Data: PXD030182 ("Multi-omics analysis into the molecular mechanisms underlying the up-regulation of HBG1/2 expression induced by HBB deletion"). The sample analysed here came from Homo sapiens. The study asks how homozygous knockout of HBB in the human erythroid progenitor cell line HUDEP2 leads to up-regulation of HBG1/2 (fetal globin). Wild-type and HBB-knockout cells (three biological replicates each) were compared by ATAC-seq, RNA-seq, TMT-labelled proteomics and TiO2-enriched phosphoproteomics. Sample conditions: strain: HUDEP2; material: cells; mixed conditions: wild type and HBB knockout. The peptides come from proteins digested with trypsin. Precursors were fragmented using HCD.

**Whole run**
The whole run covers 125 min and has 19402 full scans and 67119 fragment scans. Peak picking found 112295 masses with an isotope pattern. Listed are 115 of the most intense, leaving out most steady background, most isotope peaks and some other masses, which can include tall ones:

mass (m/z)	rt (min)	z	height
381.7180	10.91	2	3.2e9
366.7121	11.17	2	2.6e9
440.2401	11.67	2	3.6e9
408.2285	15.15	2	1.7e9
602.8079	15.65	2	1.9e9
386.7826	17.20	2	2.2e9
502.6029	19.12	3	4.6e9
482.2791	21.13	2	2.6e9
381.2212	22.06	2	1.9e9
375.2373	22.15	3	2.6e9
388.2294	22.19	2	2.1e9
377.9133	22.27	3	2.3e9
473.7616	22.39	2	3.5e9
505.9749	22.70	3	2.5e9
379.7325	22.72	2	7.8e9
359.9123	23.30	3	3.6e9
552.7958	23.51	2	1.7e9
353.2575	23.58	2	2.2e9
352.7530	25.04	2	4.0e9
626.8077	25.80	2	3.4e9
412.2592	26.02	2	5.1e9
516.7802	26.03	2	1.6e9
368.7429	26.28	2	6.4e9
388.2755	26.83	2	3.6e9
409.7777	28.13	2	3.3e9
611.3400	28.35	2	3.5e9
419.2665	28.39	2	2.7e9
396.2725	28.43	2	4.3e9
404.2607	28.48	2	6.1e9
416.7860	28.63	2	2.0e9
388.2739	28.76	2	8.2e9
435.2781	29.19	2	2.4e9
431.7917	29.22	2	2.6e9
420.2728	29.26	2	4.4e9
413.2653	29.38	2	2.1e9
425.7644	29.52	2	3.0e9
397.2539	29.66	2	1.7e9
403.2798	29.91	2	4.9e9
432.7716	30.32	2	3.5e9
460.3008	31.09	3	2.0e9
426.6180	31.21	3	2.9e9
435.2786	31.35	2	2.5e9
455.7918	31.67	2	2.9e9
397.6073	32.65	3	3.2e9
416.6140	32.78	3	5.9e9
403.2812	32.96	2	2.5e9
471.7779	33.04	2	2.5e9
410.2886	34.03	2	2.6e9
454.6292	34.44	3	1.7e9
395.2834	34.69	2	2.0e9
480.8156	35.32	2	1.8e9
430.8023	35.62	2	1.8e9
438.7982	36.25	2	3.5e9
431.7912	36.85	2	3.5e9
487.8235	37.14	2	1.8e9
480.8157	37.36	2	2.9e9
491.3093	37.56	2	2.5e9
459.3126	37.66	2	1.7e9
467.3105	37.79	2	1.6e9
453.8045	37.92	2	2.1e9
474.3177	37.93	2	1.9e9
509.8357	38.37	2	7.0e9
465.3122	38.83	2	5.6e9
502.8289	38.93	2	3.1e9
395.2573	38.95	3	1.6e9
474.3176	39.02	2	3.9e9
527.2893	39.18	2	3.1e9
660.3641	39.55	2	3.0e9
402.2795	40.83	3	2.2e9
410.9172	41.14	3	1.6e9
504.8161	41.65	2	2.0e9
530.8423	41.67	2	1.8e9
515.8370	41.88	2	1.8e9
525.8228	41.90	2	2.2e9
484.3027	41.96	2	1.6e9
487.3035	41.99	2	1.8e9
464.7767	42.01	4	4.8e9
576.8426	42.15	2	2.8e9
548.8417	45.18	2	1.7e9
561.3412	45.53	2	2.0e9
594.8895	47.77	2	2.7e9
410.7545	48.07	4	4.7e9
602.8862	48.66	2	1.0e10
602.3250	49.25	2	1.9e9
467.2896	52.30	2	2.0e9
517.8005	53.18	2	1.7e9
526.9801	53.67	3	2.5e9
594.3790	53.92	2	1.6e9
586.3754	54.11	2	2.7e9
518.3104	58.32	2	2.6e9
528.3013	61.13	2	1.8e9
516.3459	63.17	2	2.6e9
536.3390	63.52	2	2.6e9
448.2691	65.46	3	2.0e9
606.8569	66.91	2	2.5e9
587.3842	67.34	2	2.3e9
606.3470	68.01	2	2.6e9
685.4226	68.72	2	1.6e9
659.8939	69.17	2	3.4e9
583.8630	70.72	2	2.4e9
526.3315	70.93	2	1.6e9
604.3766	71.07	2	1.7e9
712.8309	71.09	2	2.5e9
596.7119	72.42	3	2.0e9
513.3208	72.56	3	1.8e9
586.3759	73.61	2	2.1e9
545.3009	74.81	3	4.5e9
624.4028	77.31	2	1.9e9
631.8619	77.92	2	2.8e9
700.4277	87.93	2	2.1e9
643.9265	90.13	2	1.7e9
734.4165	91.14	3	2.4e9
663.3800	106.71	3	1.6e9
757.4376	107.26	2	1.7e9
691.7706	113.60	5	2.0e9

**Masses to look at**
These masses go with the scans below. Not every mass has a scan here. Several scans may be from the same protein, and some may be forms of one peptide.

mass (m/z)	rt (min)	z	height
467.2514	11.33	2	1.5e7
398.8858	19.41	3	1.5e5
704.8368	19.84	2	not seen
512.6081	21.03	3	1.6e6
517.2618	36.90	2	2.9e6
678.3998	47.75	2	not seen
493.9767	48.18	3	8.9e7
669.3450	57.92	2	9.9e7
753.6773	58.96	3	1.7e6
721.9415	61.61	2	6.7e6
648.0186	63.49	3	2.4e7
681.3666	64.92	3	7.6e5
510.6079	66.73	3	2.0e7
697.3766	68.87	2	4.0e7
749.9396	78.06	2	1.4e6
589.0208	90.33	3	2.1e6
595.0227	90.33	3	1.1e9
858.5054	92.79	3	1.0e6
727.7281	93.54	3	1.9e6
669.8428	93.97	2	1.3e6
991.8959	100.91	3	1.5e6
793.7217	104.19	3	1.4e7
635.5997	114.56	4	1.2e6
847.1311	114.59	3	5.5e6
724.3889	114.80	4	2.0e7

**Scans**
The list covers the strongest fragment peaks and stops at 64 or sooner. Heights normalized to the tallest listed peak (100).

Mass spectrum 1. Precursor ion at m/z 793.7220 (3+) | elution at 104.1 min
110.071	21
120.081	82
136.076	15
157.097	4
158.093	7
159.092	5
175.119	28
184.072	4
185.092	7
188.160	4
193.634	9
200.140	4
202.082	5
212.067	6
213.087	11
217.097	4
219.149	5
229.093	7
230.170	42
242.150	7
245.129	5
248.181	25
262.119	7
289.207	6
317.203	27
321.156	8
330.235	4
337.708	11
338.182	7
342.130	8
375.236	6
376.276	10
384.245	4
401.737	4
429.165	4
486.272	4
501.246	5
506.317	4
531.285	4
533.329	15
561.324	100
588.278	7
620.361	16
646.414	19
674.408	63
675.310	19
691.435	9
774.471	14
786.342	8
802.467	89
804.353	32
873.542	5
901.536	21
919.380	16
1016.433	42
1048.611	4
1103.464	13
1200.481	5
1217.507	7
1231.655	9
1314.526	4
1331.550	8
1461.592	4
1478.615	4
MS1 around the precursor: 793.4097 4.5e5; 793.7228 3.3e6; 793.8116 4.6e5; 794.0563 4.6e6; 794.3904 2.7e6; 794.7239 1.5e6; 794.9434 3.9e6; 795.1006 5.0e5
Match: [TMT6plex]-SPFLQVFNNSPDESSYYR - high, 99%
Protein: Protein transport protein Sec23B (SEC23B, Q15437)
Matched peaks:
120.08,Imm-F
136.08,Imm-Y
157.10,internal SP-CO
158.09,y(1)-NH3
175.12,y(1)
184.07,internal NS-H2O
185.09,internal SP
202.08,internal NS
213.09,internal PD
229.09,internal NN
230.17,whole tag
242.15,internal LQ
245.13,internal PF
262.12,internal FN
289.21,a(1)
317.20,b(1)
321.16,y(2)-NH3
338.18,y(2)
342.13,internal PDE
429.17,internal SPDE
486.27,internal PFLQ
501.25,y(3)
533.33,a(3)
561.32,b(3)
588.28,y(4)
646.41,a(4)
674.41,b(4)
675.31,y(5)
774.47,a(5)
786.34,y(6)-H2O
802.47,b(5)
804.35,y(6)
873.54,a(6)
901.54,b(6)
919.38,y(7)
1016.43,y(8)
1048.61,b(7)
1103.46,y(9)
1200.48,y(10)-NH3
1217.51,y(10)
1314.53,y(11)-NH3
1331.55,y(11)
1461.59,y(12)-NH3
1478.62,y(12)

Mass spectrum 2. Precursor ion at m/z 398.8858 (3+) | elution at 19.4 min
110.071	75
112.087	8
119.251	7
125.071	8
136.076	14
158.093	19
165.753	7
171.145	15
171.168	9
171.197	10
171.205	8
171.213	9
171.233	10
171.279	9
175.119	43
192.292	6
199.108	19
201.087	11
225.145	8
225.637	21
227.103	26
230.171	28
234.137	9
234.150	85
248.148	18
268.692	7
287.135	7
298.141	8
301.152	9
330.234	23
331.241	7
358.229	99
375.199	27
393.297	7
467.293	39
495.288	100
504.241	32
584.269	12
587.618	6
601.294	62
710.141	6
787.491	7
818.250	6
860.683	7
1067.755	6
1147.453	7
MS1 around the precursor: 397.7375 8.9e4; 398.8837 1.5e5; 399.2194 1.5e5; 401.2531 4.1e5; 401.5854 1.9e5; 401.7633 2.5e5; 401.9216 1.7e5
Match: [TMT6plex]-QHVPEAER - high, 99%
Protein: Intraflagellar transport protein 172 homolog (IFT172, Q9UG01)
Matched peaks:
110.07,Imm-H
112.09,Imm-R-NH3
158.09,y(1)-NH3
175.12,y(1)
199.11,internal PE-CO
201.09,internal EA
227.10,internal PE
230.17,whole tag
248.15,b(2)^2
287.14,y(2)-NH3
298.14,internal PEA
301.15,y(5)^2
330.23,a(1)
358.23,b(1)
375.20,y(3)
467.29,a(2)
495.29,b(2)
504.24,y(4)
584.27,y(5)-NH3
601.29,y(5)

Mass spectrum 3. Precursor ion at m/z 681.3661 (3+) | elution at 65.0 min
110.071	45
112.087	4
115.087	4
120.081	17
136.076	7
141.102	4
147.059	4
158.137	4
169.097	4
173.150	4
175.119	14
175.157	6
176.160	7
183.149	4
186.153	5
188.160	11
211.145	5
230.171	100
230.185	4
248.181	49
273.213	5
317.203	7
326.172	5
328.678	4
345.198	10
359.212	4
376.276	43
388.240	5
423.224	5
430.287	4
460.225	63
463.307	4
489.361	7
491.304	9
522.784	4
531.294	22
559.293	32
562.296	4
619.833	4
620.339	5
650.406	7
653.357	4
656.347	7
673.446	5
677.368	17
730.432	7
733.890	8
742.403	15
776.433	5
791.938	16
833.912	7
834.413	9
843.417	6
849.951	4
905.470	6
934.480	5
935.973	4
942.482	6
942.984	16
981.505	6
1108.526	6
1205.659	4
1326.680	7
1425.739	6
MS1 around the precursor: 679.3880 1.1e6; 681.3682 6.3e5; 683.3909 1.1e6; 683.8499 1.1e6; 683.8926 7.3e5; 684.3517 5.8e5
Match: [TMT6plex]-DDVPPLDREVGEDK[TMT6plex] - high, 99%
Protein: H(+)/Cl(-) exchange transporter 5 (CLCN5, P51795)
Matched peaks:
112.09,Imm-R-NH3
230.17,whole tag
317.20,a(1)
326.17,internal PLD
345.20,b(1)
376.28,y(1)
423.22,internal PPLD
460.23,b(2)
491.30,y(2)
522.78,y(7)-NH3^2
531.29,y(7)^2
559.29,b(3)
656.35,b(4)
677.37,y(4)
733.89,y(11)-NH3^2
742.40,y(11)^2
776.43,y(5)
791.94,y(12)^2
833.91,b(13)^2
834.41,b(13)^2+i
981.51,b(7)

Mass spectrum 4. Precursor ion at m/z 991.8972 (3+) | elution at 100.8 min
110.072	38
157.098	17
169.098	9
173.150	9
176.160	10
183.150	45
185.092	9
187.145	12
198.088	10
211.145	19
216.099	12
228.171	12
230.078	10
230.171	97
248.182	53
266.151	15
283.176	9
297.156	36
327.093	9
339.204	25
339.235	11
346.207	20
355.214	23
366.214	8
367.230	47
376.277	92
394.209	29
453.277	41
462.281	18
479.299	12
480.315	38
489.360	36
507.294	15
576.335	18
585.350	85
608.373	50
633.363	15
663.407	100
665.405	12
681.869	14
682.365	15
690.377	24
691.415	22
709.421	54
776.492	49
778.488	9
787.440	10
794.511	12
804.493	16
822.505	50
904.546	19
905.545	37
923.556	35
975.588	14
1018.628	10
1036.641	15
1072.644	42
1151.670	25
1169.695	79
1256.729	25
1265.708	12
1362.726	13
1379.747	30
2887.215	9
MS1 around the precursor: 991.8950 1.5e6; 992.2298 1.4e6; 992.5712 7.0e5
Match: [+229.1629]-HLQTITLDNNPLQSPPAQIC[+71.0371]IK[+229.1629] - fairly high, 90%
Protein: DISP complex protein LRCH3 (LRCH3, Q96II8)
Matched peaks:
110.07,Imm-H
157.10,internal SP-CO
169.10,internal PA
183.15,internal PL-CO
185.09,internal SP
198.09,internal QS-H2O
211.15,internal PL
216.10,internal QS
230.08,internal DN
230.17,whole tag
266.15,internal PPA
297.16,internal PAQ
339.20,internal PLQ
339.24,a(1)
346.21,b(4)-H2O^2
355.21,b(4)^2
367.23,b(1)
376.28,y(1)
394.21,internal PPAQ
453.28,b(6)-H2O^2
462.28,b(6)^2
480.32,b(2)
489.36,y(2)
507.29,internal PPAQI
576.34,b(8)^2
585.35,y(8)^2
608.37,b(3)
633.36,b(9)^2
663.41,y(3)
681.87,b(10)-NH3^2
682.37,b(10)-NH3^2+i
690.38,b(10)^2
691.42,b(4)-H2O
709.42,b(4)
776.49,y(4)
794.51,a(5)
804.49,b(5)-H2O
822.51,b(5)
904.55,y(5)
905.55,b(6)-H2O
923.56,b(6)
975.59,y(6)
1018.63,b(7)-H2O
1036.64,b(7)
1072.64,y(7)
1151.67,b(8)
1169.70,y(8)
1256.73,y(9)
1265.71,b(9)
1362.73,b(10)-NH3
1379.75,b(10)

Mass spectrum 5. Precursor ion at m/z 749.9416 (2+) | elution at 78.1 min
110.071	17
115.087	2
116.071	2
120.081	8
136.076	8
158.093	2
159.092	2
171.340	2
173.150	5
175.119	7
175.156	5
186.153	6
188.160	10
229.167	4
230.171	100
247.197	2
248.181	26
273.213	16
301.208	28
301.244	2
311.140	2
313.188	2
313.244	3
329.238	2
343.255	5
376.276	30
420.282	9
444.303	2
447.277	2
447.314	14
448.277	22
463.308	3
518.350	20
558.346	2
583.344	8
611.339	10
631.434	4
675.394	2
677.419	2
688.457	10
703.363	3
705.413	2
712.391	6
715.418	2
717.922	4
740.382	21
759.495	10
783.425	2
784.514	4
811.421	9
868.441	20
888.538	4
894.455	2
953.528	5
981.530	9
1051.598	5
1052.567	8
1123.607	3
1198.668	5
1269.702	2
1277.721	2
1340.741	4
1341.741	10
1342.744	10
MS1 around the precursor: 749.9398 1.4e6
Match: [TMT6plex]-AFYEAGIAAK[TMT6plex] - high, 99%
Protein: Intraflagellar transport protein 172 homolog (IFT172, Q9UG01)
Matched peaks:
120.08,Imm-F
136.08,Imm-Y
230.17,whole tag
273.21,a(1)
301.21,b(1)
311.14,internal FY
313.19,internal AGIA
376.28,y(1)
420.28,a(2)
447.31,y(2)
448.28,b(2)
518.35,y(3)
583.34,a(3)
611.34,b(3)
631.43,y(4)
688.46,y(5)
712.39,a(4)
740.38,b(4)
759.50,y(6)
783.43,a(5)
811.42,b(5)
868.44,b(6)
888.54,y(7)
953.53,a(7)
981.53,b(7)
1051.60,y(8)
1052.57,b(8)
1123.61,b(9)
1198.67,y(9)

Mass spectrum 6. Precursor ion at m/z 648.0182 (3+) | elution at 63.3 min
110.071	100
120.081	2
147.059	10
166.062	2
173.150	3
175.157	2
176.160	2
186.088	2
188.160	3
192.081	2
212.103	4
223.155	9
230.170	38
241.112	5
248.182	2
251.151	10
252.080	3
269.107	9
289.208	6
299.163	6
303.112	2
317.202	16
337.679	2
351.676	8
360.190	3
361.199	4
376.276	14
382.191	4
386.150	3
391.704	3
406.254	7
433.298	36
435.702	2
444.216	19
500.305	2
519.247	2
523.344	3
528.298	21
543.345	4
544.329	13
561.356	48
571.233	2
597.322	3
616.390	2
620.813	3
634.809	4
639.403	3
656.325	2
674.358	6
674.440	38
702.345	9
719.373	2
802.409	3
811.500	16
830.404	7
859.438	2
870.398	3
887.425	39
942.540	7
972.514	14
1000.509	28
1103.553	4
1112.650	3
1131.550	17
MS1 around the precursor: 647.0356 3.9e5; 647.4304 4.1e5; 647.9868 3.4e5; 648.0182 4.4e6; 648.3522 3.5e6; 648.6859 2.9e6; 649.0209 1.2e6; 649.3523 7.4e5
Match: [+229.1629]-SPNC[+71.0371]QGLMHLQGK[+229.1629] - fairly high, 90%
Protein: WD repeat-containing protein 82 (WDR82, Q6UXN9)
Matched peaks:
110.07,Imm-H
186.09,internal QG
212.10,internal PN
223.16,internal HL-CO
230.17,whole tag
241.11,internal MH-CO
251.15,internal HL
269.11,internal MH
289.21,a(1)
303.11,internal C[+71.0371]Q
317.20,b(1)
376.28,y(1)
382.19,internal LMH
386.15,internal PNC[+71.0371]
406.25,y(5)^2
433.30,y(2)
500.31,a(3)
528.30,b(3)
543.35,y(3)-H2O
544.33,y(3)-NH3
561.36,y(3)
571.23,internal PNC[+71.0371]QG
634.81,b(9)^2
674.44,y(4)
702.35,b(4)
802.41,a(5)
811.50,y(5)
830.40,b(5)
870.40,b(6)-NH3
887.43,b(6)
942.54,y(6)
972.51,a(7)
1000.51,b(7)
1103.55,a(8)
1112.65,y(8)
1131.55,b(8)

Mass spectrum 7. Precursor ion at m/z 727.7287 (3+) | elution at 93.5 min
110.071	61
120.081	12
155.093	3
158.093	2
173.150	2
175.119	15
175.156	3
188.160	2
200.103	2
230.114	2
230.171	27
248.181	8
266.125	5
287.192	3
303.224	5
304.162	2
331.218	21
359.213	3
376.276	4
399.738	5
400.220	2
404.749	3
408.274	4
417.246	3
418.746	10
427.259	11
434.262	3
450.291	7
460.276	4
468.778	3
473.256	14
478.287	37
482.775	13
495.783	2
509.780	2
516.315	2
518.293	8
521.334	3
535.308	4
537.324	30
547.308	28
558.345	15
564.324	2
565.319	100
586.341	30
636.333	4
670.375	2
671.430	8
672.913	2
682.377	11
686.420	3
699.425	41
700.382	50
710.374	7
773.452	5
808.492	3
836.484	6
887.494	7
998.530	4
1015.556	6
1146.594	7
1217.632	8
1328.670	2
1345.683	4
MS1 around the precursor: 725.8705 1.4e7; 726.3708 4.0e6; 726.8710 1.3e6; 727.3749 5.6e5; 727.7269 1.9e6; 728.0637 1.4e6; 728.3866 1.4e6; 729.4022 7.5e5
Match: [TMT6plex]-ENLLHQAMQNSGIVLER - high, 99%
Protein: Transcription factor E4F1 (E4F1, Q66K89)
Matched peaks:
110.07,Imm-H
158.09,y(1)-NH3
175.12,y(1)
200.10,internal QA
230.17,whole tag
266.13,internal HQ
304.16,y(2)
331.22,a(1)
359.21,b(1)
400.22,y(3)-NH3
417.25,y(3)
418.75,b(5)^2
473.26,b(2)
482.78,b(6)^2
509.78,b(7)-NH3^2
516.32,y(4)
518.29,b(7)^2
558.35,a(3)
586.34,b(3)
671.43,a(4)
686.42,y(6)
699.43,b(4)
773.45,y(7)
808.49,a(5)
836.48,b(5)
887.49,y(8)
998.53,y(9)-NH3
1015.56,y(9)
1146.59,y(10)
1217.63,y(11)
1328.67,y(12)-NH3
1345.68,y(12)

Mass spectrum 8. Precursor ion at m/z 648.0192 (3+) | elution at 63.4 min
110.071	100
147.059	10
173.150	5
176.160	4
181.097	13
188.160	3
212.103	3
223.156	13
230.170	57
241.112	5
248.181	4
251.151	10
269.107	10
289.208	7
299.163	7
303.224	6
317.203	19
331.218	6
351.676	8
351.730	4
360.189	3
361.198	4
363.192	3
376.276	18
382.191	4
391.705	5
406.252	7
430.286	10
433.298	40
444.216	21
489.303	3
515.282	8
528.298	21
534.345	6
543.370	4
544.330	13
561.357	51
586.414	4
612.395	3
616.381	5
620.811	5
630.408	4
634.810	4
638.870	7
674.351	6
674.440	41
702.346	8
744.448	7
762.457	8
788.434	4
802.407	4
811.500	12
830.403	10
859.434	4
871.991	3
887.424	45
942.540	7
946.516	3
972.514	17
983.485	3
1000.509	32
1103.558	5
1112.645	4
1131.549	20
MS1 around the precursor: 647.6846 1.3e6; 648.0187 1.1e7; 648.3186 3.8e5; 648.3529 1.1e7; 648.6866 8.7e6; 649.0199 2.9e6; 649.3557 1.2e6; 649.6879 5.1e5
Same precursor as scan 6 and at about the same time. Recurring here: scan 6's y(1), y(2), y(3), y(4), y(5), y(5)^2, y(6) and y(8).
Match: [+229.1629]-SPNC[+71.0371]QGLMHLQGK[+229.1629] - fairly high, 90%
Protein: WD repeat-containing protein 82 (WDR82, Q6UXN9)
Matched peaks:
110.07,Imm-H
212.10,internal PN
223.16,internal HL-CO
230.17,whole tag
241.11,internal MH-CO
251.15,internal HL
269.11,internal MH
289.21,a(1)
317.20,b(1)
376.28,y(1)
382.19,internal LMH
406.25,y(5)^2
433.30,y(2)
528.30,b(3)
544.33,y(3)-NH3
561.36,y(3)
634.81,b(9)^2
674.35,a(4)
674.44,y(4)
702.35,b(4)
802.41,a(5)
811.50,y(5)
830.40,b(5)
859.43,a(6)
887.42,b(6)
942.54,y(6)
972.51,a(7)
983.49,b(7)-NH3
1000.51,b(7)
1103.56,a(8)
1112.65,y(8)
1131.55,b(8)

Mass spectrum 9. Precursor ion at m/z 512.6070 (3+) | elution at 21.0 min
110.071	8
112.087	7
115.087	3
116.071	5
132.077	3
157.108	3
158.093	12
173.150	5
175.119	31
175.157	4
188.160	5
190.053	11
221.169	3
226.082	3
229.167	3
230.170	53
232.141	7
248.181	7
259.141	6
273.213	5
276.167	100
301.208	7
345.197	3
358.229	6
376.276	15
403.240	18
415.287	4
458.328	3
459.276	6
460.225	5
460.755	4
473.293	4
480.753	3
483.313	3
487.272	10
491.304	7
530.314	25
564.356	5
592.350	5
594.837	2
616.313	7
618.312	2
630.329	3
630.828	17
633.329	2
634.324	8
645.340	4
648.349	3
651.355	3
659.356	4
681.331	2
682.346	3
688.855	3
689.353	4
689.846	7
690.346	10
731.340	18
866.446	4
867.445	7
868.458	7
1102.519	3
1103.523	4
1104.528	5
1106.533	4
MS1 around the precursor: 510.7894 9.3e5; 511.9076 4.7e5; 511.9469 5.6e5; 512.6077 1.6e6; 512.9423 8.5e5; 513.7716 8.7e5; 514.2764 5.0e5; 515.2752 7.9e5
Match: [TMT6plex]-AGEEDGK[TMT6plex]DTR - high, 99%
Protein: Glutamate-rich protein 1 (ERICH1, Q86X53)
Matched peaks:
112.09,Imm-R-NH3
157.11,y(1)-H2O
158.09,y(1)-NH3
175.12,y(1)
230.17,whole tag
259.14,y(2)-NH3
273.21,a(1)
276.17,y(2)
301.21,b(1)
358.23,b(2)
403.24,y(5)^2
415.29,internal GK[TMT6plex]
459.28,a(3)
460.76,y(6)^2
473.29,internal K[TMT6plex]D
487.27,b(3)
530.31,internal DGK[TMT6plex]
616.31,b(4)
618.31,y(9)^2
630.83,b(8)^2
645.34,internal DGK[TMT6plex]D
659.36,internal EDGK[TMT6plex]
731.34,b(5)

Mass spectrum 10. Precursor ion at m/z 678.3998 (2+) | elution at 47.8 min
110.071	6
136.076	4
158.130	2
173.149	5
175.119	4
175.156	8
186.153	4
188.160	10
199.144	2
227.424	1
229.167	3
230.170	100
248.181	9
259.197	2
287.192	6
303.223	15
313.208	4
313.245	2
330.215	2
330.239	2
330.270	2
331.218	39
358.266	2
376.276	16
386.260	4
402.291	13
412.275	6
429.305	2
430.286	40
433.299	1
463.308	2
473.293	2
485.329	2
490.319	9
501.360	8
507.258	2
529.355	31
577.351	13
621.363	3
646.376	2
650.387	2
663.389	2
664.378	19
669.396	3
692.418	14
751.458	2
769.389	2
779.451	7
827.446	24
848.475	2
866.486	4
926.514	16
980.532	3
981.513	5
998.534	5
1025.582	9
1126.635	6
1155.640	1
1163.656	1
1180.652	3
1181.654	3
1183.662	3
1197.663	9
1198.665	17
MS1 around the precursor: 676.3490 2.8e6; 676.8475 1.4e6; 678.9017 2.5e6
Match: [TMT6plex]-TVVYSSNK[TMT6plex] - high, 99%
Protein: WD repeat-containing protein 82 (WDR82, Q6UXN9)
Matched peaks:
136.08,Imm-Y
199.14,internal VV
230.17,whole tag
303.22,a(1)
331.22,b(1)
358.27,y(1)-H2O
376.28,y(1)
402.29,a(2)
412.28,b(2)-H2O
430.29,b(2)
473.29,y(2)-NH3
490.32,y(2)
501.36,a(3)
529.36,b(3)
577.35,y(3)
646.38,y(4)-H2O
664.38,y(4)
669.40,parent-H2O^2
692.42,b(4)
751.46,a(5)
779.45,b(5)
827.45,y(5)
848.48,b(6)-H2O
866.49,b(6)
926.51,y(6)
980.53,b(7)
1025.58,y(7)

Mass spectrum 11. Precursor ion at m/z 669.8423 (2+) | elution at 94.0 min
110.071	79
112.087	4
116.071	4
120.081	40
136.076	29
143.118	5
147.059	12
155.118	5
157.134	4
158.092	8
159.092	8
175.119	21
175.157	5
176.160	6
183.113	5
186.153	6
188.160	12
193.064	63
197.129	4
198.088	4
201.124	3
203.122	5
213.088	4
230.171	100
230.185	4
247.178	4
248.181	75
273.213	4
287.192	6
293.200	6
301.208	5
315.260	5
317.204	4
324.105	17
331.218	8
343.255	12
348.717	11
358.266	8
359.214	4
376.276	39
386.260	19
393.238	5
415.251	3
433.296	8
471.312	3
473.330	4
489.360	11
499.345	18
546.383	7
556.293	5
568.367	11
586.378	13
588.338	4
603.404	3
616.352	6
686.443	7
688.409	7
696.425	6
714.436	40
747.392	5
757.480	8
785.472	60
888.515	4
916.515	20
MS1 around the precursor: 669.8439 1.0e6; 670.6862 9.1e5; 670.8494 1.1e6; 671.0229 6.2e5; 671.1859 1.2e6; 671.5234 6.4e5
Match: [+229.1629]-GVLSQAMVMC[+71.0371] - fairly high, 90%
Protein: Aminoacyl tRNA synthase complex-interacting multifunctional protein 1 (AIMP1, Q12904)
Matched peaks:
193.06,y(1)
230.17,whole tag
287.19,b(1)
324.11,y(2)
358.27,a(2)
386.26,b(2)
499.35,b(3)
568.37,b(4)-H2O
586.38,b(4)
686.44,a(5)
696.43,b(5)-H2O
714.44,b(5)
757.48,a(6)
785.47,b(6)
888.52,a(7)
916.52,b(7)

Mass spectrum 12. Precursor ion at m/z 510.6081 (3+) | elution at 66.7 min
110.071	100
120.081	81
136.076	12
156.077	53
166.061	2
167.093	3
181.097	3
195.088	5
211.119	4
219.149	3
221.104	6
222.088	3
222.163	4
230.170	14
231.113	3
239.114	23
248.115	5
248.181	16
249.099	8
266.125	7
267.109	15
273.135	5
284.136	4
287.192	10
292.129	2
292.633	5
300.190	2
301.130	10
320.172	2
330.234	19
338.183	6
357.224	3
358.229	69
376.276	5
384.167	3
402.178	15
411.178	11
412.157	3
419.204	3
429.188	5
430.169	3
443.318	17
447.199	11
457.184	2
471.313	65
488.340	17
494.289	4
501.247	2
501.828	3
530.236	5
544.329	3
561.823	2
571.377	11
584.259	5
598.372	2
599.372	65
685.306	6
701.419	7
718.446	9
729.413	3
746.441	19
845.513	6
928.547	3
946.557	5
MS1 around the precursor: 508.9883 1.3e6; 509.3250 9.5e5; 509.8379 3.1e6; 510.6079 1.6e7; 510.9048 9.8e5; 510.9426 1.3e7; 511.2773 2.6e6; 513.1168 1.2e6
Match: [TMT6plex]-GAIQFVTHYQH - high, 99%
Protein: Protein transport protein Sec23B (SEC23B, Q15437)
Matched peaks:
110.07,Imm-H
120.08,Imm-F
136.08,Imm-Y
156.08,y(1)
211.12,internal TH-CO
221.10,internal TH-H2O
230.17,whole tag
239.11,internal TH
266.13,y(2)-H2O
267.11,y(2)-NH3
273.14,internal HY-CO
284.14,y(2)
287.19,b(1)
292.13,internal YQ
292.63,y(4)^2
301.13,internal HY
320.17,internal VTH-H2O
330.23,a(2)
338.18,internal VTH
358.23,b(2)
384.17,internal THY-H2O
402.18,internal THY
429.19,y(3)-H2O
430.17,y(3)-NH3
443.32,a(3)
447.20,y(3)
471.31,b(3)
501.25,internal VTHY
530.24,internal THYQ
571.38,a(4)
584.26,y(4)
599.37,b(4)
685.31,y(5)
718.45,a(5)
729.41,b(5)-NH3
746.44,b(5)
845.51,b(6)
928.55,b(7)-H2O
946.56,b(7)

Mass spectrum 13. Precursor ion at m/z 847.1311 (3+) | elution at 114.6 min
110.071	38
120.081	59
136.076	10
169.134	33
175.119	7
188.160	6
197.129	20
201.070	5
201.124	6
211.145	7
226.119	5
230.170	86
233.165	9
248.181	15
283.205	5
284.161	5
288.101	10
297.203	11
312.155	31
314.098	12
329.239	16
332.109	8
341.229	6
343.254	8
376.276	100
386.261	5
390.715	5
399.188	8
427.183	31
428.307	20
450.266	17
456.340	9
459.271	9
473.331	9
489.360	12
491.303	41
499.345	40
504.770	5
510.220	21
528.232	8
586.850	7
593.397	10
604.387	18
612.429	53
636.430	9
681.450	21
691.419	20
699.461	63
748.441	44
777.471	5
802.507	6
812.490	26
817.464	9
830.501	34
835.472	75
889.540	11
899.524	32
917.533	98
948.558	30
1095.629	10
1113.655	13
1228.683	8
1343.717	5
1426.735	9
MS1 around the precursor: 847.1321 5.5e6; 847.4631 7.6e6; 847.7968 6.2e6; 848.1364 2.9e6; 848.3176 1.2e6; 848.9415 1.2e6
Match: [TMT6plex]-VVALSMSPVDDTFISGSLDK[TMT6plex] - high, 99%
Protein: WD repeat-containing protein 82 (WDR82, Q6UXN9)
Matched peaks:
120.08,Imm-F
169.13,internal PV-CO
197.13,internal PV
201.12,internal LS
230.17,whole tag
284.16,internal SPV
312.16,internal PVD
314.10,internal DDT-H2O
329.24,b(1)
332.11,internal DDT
376.28,y(1)
399.19,internal SPVD
427.18,internal PVDD
428.31,b(2)
491.30,y(2)
499.35,b(3)
528.23,internal PVDDT
604.39,y(3)
612.43,b(4)
681.45,b(5)-H2O
691.42,y(4)
699.46,b(5)
748.44,y(5)
802.51,a(6)
812.49,b(6)-H2O
817.46,y(6)-H2O
830.50,b(6)
835.47,y(6)
889.54,a(7)
899.52,b(7)-H2O
917.53,b(7)
948.56,y(7)
1095.63,y(8)
1113.66,b(9)
1228.68,b(10)
1343.72,b(11)
1426.74,y(11)

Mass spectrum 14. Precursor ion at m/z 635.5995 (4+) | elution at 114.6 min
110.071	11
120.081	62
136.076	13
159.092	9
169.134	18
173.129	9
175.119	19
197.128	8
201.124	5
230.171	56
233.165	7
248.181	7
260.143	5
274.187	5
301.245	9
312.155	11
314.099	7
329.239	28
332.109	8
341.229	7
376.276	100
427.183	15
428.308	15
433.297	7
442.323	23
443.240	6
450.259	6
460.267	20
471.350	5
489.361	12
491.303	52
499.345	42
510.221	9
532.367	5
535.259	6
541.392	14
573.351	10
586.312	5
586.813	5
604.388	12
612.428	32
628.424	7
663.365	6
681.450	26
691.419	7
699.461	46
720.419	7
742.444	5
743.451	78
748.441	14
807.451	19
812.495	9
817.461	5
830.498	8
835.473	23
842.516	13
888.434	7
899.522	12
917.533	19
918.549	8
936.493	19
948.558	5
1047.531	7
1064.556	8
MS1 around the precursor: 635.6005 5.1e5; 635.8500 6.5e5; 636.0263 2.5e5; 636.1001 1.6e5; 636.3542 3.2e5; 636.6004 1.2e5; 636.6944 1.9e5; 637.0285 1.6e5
The same neutral mass as scan 13, in a different charge state and at about the same time. Shared peaks include that scan's b(7), y(1), y(2), y(3), y(4), y(5), y(6) and y(7).
Match: [TMT6plex]-VVALSMSPVDDTFISGSLDK[TMT6plex] - high, 99%
Protein: WD repeat-containing protein 82 (WDR82, Q6UXN9)
Matched peaks:
120.08,Imm-F
169.13,internal PV-CO
173.13,internal LS-CO
197.13,internal PV
201.12,internal LS
230.17,whole tag
301.25,a(1)
312.16,internal PVD
314.10,internal DDT-H2O
329.24,b(1)
332.11,internal DDT
376.28,y(1)
427.18,internal PVDD
428.31,b(2)
471.35,a(3)
491.30,y(2)
499.35,b(3)
604.39,y(3)
612.43,b(4)
681.45,b(5)-H2O
691.42,y(4)
699.46,b(5)
748.44,y(5)
812.50,b(6)-H2O
817.46,y(6)-H2O
830.50,b(6)
835.47,y(6)
899.52,b(7)-H2O
917.53,b(7)
948.56,y(7)
1047.53,y(18)-H2O^2

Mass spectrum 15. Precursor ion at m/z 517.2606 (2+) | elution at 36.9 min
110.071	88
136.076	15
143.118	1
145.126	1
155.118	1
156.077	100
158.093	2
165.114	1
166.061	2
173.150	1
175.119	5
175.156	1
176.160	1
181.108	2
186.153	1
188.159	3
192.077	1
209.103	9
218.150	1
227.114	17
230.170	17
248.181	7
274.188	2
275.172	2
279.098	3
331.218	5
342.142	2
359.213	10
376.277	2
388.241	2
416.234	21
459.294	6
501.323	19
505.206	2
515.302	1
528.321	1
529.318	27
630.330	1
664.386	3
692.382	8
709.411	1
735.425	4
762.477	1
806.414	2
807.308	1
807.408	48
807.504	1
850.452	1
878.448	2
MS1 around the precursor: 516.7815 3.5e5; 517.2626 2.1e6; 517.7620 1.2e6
Match: [TMT6plex]-EGIYDAH - high, 99%
Protein: H(+)/Cl(-) exchange transporter 5 (CLCN5, P51795)
Matched peaks:
110.07,Imm-H
136.08,Imm-Y
156.08,y(1)
209.10,y(2)-H2O
227.11,y(2)
230.17,whole tag
279.10,internal YD
331.22,a(1)
342.14,y(3)
359.21,b(1)
388.24,a(2)
416.23,b(2)
501.32,a(3)
505.21,y(4)
529.32,b(3)
664.39,a(4)
692.38,b(4)
807.41,b(5)
850.45,a(6)
878.45,b(6)

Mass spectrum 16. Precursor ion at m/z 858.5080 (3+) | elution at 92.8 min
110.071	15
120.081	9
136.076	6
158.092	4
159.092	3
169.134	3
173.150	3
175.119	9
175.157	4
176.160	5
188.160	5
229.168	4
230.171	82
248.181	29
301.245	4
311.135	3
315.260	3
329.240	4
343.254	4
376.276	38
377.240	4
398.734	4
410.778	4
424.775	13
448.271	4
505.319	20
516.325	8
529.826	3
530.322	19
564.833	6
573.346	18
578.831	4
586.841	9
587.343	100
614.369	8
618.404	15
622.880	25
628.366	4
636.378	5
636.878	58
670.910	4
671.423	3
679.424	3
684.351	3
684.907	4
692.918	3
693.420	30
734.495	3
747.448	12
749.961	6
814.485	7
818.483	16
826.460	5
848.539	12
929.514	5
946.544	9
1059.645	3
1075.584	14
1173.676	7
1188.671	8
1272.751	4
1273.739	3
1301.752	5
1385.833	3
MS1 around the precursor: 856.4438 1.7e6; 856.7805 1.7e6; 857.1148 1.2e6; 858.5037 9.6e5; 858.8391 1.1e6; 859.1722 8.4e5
Match: [TMT6plex]-FK[TMT6plex]NPNNVLIEQAELEK[TMT6plex] - fairly high, 90%
Protein: Glutamate-rich protein 1 (ERICH1, Q86X53)
Matched peaks:
120.08,Imm-F
230.17,whole tag
376.28,y(1)
377.24,b(1)
424.78,b(3)^2
505.32,y(2)
530.32,b(5)^2
578.83,b(6)-NH3^2
587.34,b(6)^2
618.40,y(3)
628.37,b(7)-NH3^2
636.88,b(7)^2
684.91,b(8)-NH3^2
693.42,b(8)^2
734.50,b(2)
747.45,y(4)
749.96,b(9)^2
814.49,b(10)^2
818.48,y(5)
848.54,b(3)
929.51,y(6)-NH3
946.54,y(6)
1059.65,b(5)
1075.58,y(7)
1173.68,b(6)
1188.67,y(8)
1272.75,b(7)
1301.75,y(9)
1385.83,b(8)

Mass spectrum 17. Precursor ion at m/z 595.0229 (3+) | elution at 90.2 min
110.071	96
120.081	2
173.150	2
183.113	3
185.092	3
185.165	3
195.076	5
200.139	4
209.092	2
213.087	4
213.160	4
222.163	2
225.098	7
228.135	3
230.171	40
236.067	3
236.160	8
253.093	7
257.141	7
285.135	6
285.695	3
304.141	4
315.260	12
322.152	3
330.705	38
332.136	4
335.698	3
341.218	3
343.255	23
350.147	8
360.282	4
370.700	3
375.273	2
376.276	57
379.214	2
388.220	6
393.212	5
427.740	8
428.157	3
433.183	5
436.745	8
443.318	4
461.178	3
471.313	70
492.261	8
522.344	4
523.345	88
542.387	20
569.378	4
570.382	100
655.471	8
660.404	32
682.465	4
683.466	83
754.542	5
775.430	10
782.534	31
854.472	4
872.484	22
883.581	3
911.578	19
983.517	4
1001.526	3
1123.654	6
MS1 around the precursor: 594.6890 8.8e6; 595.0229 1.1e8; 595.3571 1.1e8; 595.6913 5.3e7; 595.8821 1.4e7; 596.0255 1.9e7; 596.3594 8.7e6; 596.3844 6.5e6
Match: [TMT6plex]-IQVLVEPDHFK[TMT6plex] - high, 99%
Protein: Galectin-3 (LGALS3, P17931)
Matched peaks:
110.07,Imm-H
120.08,Imm-F
185.09,internal PD-CO
185.17,internal VL-CO
200.14,internal QV-CO
213.09,internal PD
213.16,internal VL
225.10,internal DH-CO
228.14,internal QV
230.17,whole tag
253.09,internal DH
257.14,internal HF-CO
285.14,internal HF
315.26,a(1)
330.71,y(3)^2
341.22,internal QVL
343.26,b(1)
350.15,internal PDH
376.28,y(1)
379.21,y(4)-H2O^2
388.22,y(4)^2
427.74,y(5)-H2O^2
436.75,y(5)^2
443.32,a(2)
471.31,b(2)
492.26,y(6)-H2O^2
523.35,y(2)
542.39,a(3)
570.38,b(3)
655.47,a(4)
660.40,y(3)
683.47,b(4)
754.54,a(5)
775.43,y(4)
782.53,b(5)
854.47,y(5)-H2O
872.48,y(5)
883.58,a(6)
911.58,b(6)
983.52,y(6)-H2O
1001.53,y(6)
1123.65,b(8)

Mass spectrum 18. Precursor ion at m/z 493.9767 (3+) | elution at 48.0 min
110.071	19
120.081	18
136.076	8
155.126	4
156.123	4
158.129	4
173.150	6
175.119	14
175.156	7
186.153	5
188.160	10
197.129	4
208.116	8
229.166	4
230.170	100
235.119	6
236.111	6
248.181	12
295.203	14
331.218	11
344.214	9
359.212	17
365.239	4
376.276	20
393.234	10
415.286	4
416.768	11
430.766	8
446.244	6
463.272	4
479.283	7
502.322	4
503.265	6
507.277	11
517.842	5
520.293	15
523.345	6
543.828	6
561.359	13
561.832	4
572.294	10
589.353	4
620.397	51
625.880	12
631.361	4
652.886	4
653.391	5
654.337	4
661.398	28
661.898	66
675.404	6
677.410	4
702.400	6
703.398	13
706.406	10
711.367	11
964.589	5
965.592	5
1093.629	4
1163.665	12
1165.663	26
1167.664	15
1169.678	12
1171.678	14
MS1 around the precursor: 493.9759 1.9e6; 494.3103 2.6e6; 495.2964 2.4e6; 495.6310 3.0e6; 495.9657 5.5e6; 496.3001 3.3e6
Match: [TMT6plex]-ESGK[TMT6plex]PFK[TMT6plex] - high, 99%
Protein: Galectin-3 (LGALS3, P17931)
Matched peaks:
120.08,Imm-F
230.17,whole tag
331.22,a(1)
359.21,b(1)
376.28,y(1)
430.77,b(4)^2
446.24,b(2)
502.32,internal SGK[TMT6plex]
503.27,b(3)
517.84,y(5)^2
523.35,y(2)
561.36,y(6)^2
620.40,y(3)

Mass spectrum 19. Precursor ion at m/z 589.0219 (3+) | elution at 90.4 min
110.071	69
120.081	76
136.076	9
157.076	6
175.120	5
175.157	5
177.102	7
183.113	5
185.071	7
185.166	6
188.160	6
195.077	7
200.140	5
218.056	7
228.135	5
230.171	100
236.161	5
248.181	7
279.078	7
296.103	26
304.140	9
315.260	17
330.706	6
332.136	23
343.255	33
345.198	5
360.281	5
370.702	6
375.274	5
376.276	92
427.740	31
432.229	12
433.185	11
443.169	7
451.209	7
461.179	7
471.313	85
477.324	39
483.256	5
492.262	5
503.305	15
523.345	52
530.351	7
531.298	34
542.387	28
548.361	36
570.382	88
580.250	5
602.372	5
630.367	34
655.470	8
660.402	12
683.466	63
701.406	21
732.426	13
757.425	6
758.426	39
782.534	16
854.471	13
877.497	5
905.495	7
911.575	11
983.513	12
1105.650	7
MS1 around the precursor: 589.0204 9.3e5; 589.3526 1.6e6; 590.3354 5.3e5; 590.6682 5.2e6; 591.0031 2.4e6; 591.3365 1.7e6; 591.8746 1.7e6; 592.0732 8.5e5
Compared with scan 17, this peptide measures about 18.00 Da lighter. Shared peaks include scan 17's b(3), b(4), b(5), b(6), y(1), y(2), y(3) and y(3)^2. Shifted by that mass, divided by the ion's charge: scan 17's b(8) to 1105.65, y(4) to 757.43, y(5) to 854.47, y(5)^2 to 427.74, y(6) to 983.51.
Match: [TMT6plex]-IQVLVEPD[Dehydrated]HFK[TMT6plex] - fairly high, 90%
Protein: Galectin-3 (LGALS3, P17931)
Matched peaks:
110.07,Imm-H
120.08,Imm-F
195.08,internal PD[Dehydrated]
200.14,internal QV-CO
228.14,internal QV
230.17,whole tag
315.26,a(1)
330.71,y(3)^2
332.14,internal PD[Dehydrated]H
343.26,b(1)
370.70,y(4)-NH3^2
376.28,y(1)
427.74,y(5)^2
461.18,internal EPD[Dehydrated]H
471.31,b(2)
483.26,y(6)-H2O^2
492.26,y(6)^2
523.35,y(2)
542.39,a(3)
570.38,b(3)
655.47,a(4)
660.40,y(3)
683.47,b(4)
757.43,y(4)
782.53,b(5)
854.47,y(5)
911.58,b(6)
983.51,y(6)
1105.65,b(8)

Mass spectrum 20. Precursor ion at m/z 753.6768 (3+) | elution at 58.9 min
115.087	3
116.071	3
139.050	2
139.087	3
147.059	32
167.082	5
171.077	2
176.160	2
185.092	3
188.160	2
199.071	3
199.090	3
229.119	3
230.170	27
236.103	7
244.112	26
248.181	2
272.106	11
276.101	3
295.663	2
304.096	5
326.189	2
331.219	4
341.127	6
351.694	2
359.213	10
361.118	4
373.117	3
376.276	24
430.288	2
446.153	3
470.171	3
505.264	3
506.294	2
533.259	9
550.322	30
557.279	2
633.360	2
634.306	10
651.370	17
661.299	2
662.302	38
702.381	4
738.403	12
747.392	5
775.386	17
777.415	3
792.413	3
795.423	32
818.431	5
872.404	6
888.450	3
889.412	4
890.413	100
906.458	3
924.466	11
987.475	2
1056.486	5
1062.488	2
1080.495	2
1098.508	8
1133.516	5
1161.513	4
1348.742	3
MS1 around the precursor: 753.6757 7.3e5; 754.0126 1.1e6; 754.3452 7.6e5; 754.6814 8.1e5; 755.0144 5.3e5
Match: [+229.1629]-EC[+71.0371]ELDPC[+71.0371]C[+71.0371]EGSTC[+71.0371]K[+229.1629] - fairly high, 90%
Protein: Disintegrin and metalloproteinase domain-containing protein 9 (ADAM9, Q13443)
Matched peaks:
229.12,internal LD
230.17,whole tag
244.11,internal PC[+71.0371]-CO
272.11,internal PC[+71.0371]
276.10,internal TC[+71.0371]
304.10,internal C[+71.0371]E
326.19,y(3)^2
331.22,a(1)
359.21,b(1)
361.12,internal C[+71.0371]EG
376.28,y(1)
446.15,internal PC[+71.0371]C[+71.0371]
505.26,a(2)
533.26,b(2)
550.32,y(2)
633.36,y(3)-H2O
634.31,a(3)
651.37,y(3)
662.30,b(3)
738.40,y(4)
747.39,a(4)
775.39,b(4)
777.42,y(5)-H2O
795.42,y(5)
872.40,b(5)-H2O
890.41,b(5)
906.46,y(6)-H2O
924.47,y(6)
1080.50,y(7)-H2O
1098.51,y(7)
1133.52,a(7)
1161.51,b(7)

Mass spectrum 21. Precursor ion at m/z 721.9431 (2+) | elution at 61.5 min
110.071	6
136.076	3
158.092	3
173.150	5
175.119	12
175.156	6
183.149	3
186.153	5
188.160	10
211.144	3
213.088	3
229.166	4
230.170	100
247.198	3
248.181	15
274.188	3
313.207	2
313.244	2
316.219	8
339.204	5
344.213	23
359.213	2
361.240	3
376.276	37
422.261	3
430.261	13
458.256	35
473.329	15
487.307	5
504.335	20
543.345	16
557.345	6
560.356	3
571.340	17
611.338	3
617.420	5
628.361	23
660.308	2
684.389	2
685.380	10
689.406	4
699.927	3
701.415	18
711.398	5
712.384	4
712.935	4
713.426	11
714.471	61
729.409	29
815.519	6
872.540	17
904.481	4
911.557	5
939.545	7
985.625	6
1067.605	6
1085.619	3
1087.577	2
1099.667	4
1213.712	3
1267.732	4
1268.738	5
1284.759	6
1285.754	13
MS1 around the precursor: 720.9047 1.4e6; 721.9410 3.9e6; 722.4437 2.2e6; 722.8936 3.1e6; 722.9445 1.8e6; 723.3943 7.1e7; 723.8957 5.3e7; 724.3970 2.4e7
Match: [TMT6plex]-NNLGTPLQK[TMT6plex] - high, 99%
Protein: G patch domain-containing protein 8 (GPATCH8, Q9UKJ3)
Matched peaks:
183.15,internal PL-CO
211.14,internal PL
230.17,whole tag
316.22,a(1)
339.20,internal PLQ
344.21,b(1)
376.28,y(1)
430.26,a(2)
458.26,b(2)
487.31,y(2)-NH3
504.34,y(2)
543.35,a(3)
571.34,b(3)
611.34,b(4)-NH3
617.42,y(3)
628.36,b(4)
701.42,a(5)
711.40,b(5)-H2O
712.38,b(5)-NH3
712.94,parent-H2O^2
713.43,parent-NH3^2
714.47,y(4)
729.41,b(5)
815.52,y(5)
872.54,y(6)
911.56,a(7)
939.55,b(7)
985.63,y(7)
1067.61,b(8)
1099.67,y(8)

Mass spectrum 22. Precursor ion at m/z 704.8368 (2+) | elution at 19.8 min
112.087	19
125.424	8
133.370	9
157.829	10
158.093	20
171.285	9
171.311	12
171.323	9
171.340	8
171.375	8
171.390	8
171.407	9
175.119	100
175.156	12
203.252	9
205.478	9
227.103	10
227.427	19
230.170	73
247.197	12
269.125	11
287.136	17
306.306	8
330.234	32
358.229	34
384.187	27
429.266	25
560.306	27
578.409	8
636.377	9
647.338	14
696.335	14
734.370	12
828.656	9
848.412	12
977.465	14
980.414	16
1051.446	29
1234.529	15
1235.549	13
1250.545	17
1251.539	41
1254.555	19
Match: [TMT6plex]-QAMSSNEQER - fairly high, 95%
Protein: Fanconi anemia group B protein (FANCB, Q8NB91)
Matched peaks:
112.09,Imm-R-NH3
158.09,y(1)-NH3
175.12,y(1)
230.17,whole tag
287.14,y(2)-NH3
330.23,a(1)
358.23,b(1)
429.27,b(2)
560.31,b(3)
647.34,b(4)
734.37,b(5)
848.41,b(6)
977.47,b(7)
980.41,y(8)
1051.45,y(9)

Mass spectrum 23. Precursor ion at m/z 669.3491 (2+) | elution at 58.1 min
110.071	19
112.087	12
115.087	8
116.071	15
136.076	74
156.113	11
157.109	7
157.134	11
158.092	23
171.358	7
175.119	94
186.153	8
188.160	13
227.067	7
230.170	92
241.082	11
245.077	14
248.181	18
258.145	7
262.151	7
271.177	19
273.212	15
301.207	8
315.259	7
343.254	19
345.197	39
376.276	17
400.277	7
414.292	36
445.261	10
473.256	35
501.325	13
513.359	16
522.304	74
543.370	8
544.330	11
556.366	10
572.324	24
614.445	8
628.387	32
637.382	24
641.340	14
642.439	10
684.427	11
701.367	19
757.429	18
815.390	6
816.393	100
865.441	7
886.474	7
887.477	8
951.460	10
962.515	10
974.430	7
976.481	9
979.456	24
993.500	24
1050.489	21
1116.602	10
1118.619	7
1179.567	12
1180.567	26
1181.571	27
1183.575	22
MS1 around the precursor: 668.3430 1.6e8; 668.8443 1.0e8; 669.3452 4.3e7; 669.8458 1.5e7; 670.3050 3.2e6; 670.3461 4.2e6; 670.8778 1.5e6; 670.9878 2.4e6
Match: [TMT6plex]-DQVEDYALR - high, 99%
Protein: Methionine synthase (MTR, Q99707)
Matched peaks:
112.09,Imm-R-NH3
136.08,Imm-Y
157.11,y(1)-H2O
158.09,y(1)-NH3
175.12,y(1)
227.07,internal ED-H2O
230.17,whole tag
245.08,internal ED
271.18,y(2)-NH3
345.20,b(1)
445.26,a(2)
473.26,b(2)
522.30,y(4)
544.33,a(3)
572.32,b(3)
701.37,b(4)
816.39,b(5)
865.44,y(7)
951.46,a(6)
976.48,y(8)-NH3
979.46,b(6)
993.50,y(8)
1050.49,b(7)

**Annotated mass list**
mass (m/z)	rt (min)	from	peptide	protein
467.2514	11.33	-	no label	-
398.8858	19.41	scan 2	[TMT6plex]-QHVPEAER	IFT172
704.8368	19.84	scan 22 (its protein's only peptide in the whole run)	[TMT6plex]-QAMSSNEQER	FANCB (rests on one peptide)
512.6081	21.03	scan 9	[TMT6plex]-AGEEDGK[TMT6plex]DTR	ERICH1
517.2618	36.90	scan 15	[TMT6plex]-EGIYDAH	CLCN5
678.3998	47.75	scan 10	[TMT6plex]-TVVYSSNK[TMT6plex]	WDR82
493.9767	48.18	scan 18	[TMT6plex]-ESGK[TMT6plex]PFK[TMT6plex]	LGALS3
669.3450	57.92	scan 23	[TMT6plex]-DQVEDYALR	MTR
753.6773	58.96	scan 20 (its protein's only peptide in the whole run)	[+229.1629]-EC[+71.0371]ELDPC[+71.0371]C[+71.0371]EGSTC[+71.0371]K[+229.1629]	ADAM9 (rests on one peptide)
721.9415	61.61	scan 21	[TMT6plex]-NNLGTPLQK[TMT6plex]	GPATCH8
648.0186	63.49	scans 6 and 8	[+229.1629]-SPNC[+71.0371]QGLMHLQGK[+229.1629]	WDR82
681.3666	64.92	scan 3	[TMT6plex]-DDVPPLDREVGEDK[TMT6plex]	CLCN5
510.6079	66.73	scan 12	[TMT6plex]-GAIQFVTHYQH	SEC23B
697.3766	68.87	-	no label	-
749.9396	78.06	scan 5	[TMT6plex]-AFYEAGIAAK[TMT6plex]	IFT172
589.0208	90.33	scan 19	[TMT6plex]-IQVLVEPD[Dehydrated]HFK[TMT6plex]	LGALS3
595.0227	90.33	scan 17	[TMT6plex]-IQVLVEPDHFK[TMT6plex]	LGALS3
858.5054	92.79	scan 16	[TMT6plex]-FK[TMT6plex]NPNNVLIEQAELEK[TMT6plex]	ERICH1
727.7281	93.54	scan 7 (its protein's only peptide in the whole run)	[TMT6plex]-ENLLHQAMQNSGIVLER	E4F1 (rests on one peptide)
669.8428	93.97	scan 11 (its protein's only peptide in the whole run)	[+229.1629]-GVLSQAMVMC[+71.0371]	AIMP1 (rests on one peptide)
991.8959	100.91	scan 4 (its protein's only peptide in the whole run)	[+229.1629]-HLQTITLDNNPLQSPPAQIC[+71.0371]IK[+229.1629]	LRCH3 (rests on one peptide)
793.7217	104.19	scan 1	[TMT6plex]-SPFLQVFNNSPDESSYYR	SEC23B
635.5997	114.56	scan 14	[TMT6plex]-VVALSMSPVDDTFISGSLDK[TMT6plex]	WDR82
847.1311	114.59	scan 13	[TMT6plex]-VVALSMSPVDDTFISGSLDK[TMT6plex]	WDR82
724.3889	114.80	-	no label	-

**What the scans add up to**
- Scans 1 and 12: 2 peptides of Protein transport protein Sec23B (SEC23B, Q15437). These scans cover residues 479-489 and 589-606 of its 767 residues.
- Scans 2 and 5: 2 peptides of Intraflagellar transport protein 172 homolog (IFT172, Q9UG01). These scans cover residues 1576-1585 and 1635-1642 of its 1749 residues.
- Scans 3 and 15: 2 peptides of H(+)/Cl(-) exchange transporter 5 (CLCN5, P51795). These scans cover residues 44-57 and 625-631 of its 816 residues.
- Scans 6, 8, 10, 13 and 14: 3 peptides of WD repeat-containing protein 82 (WDR82, Q6UXN9). These scans cover residues 77-84, 110-129 and 138-150 of its 313 residues.
- Scans 9 and 16: 2 peptides of Glutamate-rich protein 1 (ERICH1, Q86X53). These scans cover residues 123-138 and 285-294 of its 443 residues.
- Scans 17, 18 and 19: 2 peptides of Galectin-3 (LGALS3, P17931). These scans cover residues 193-210 of its 250 residues.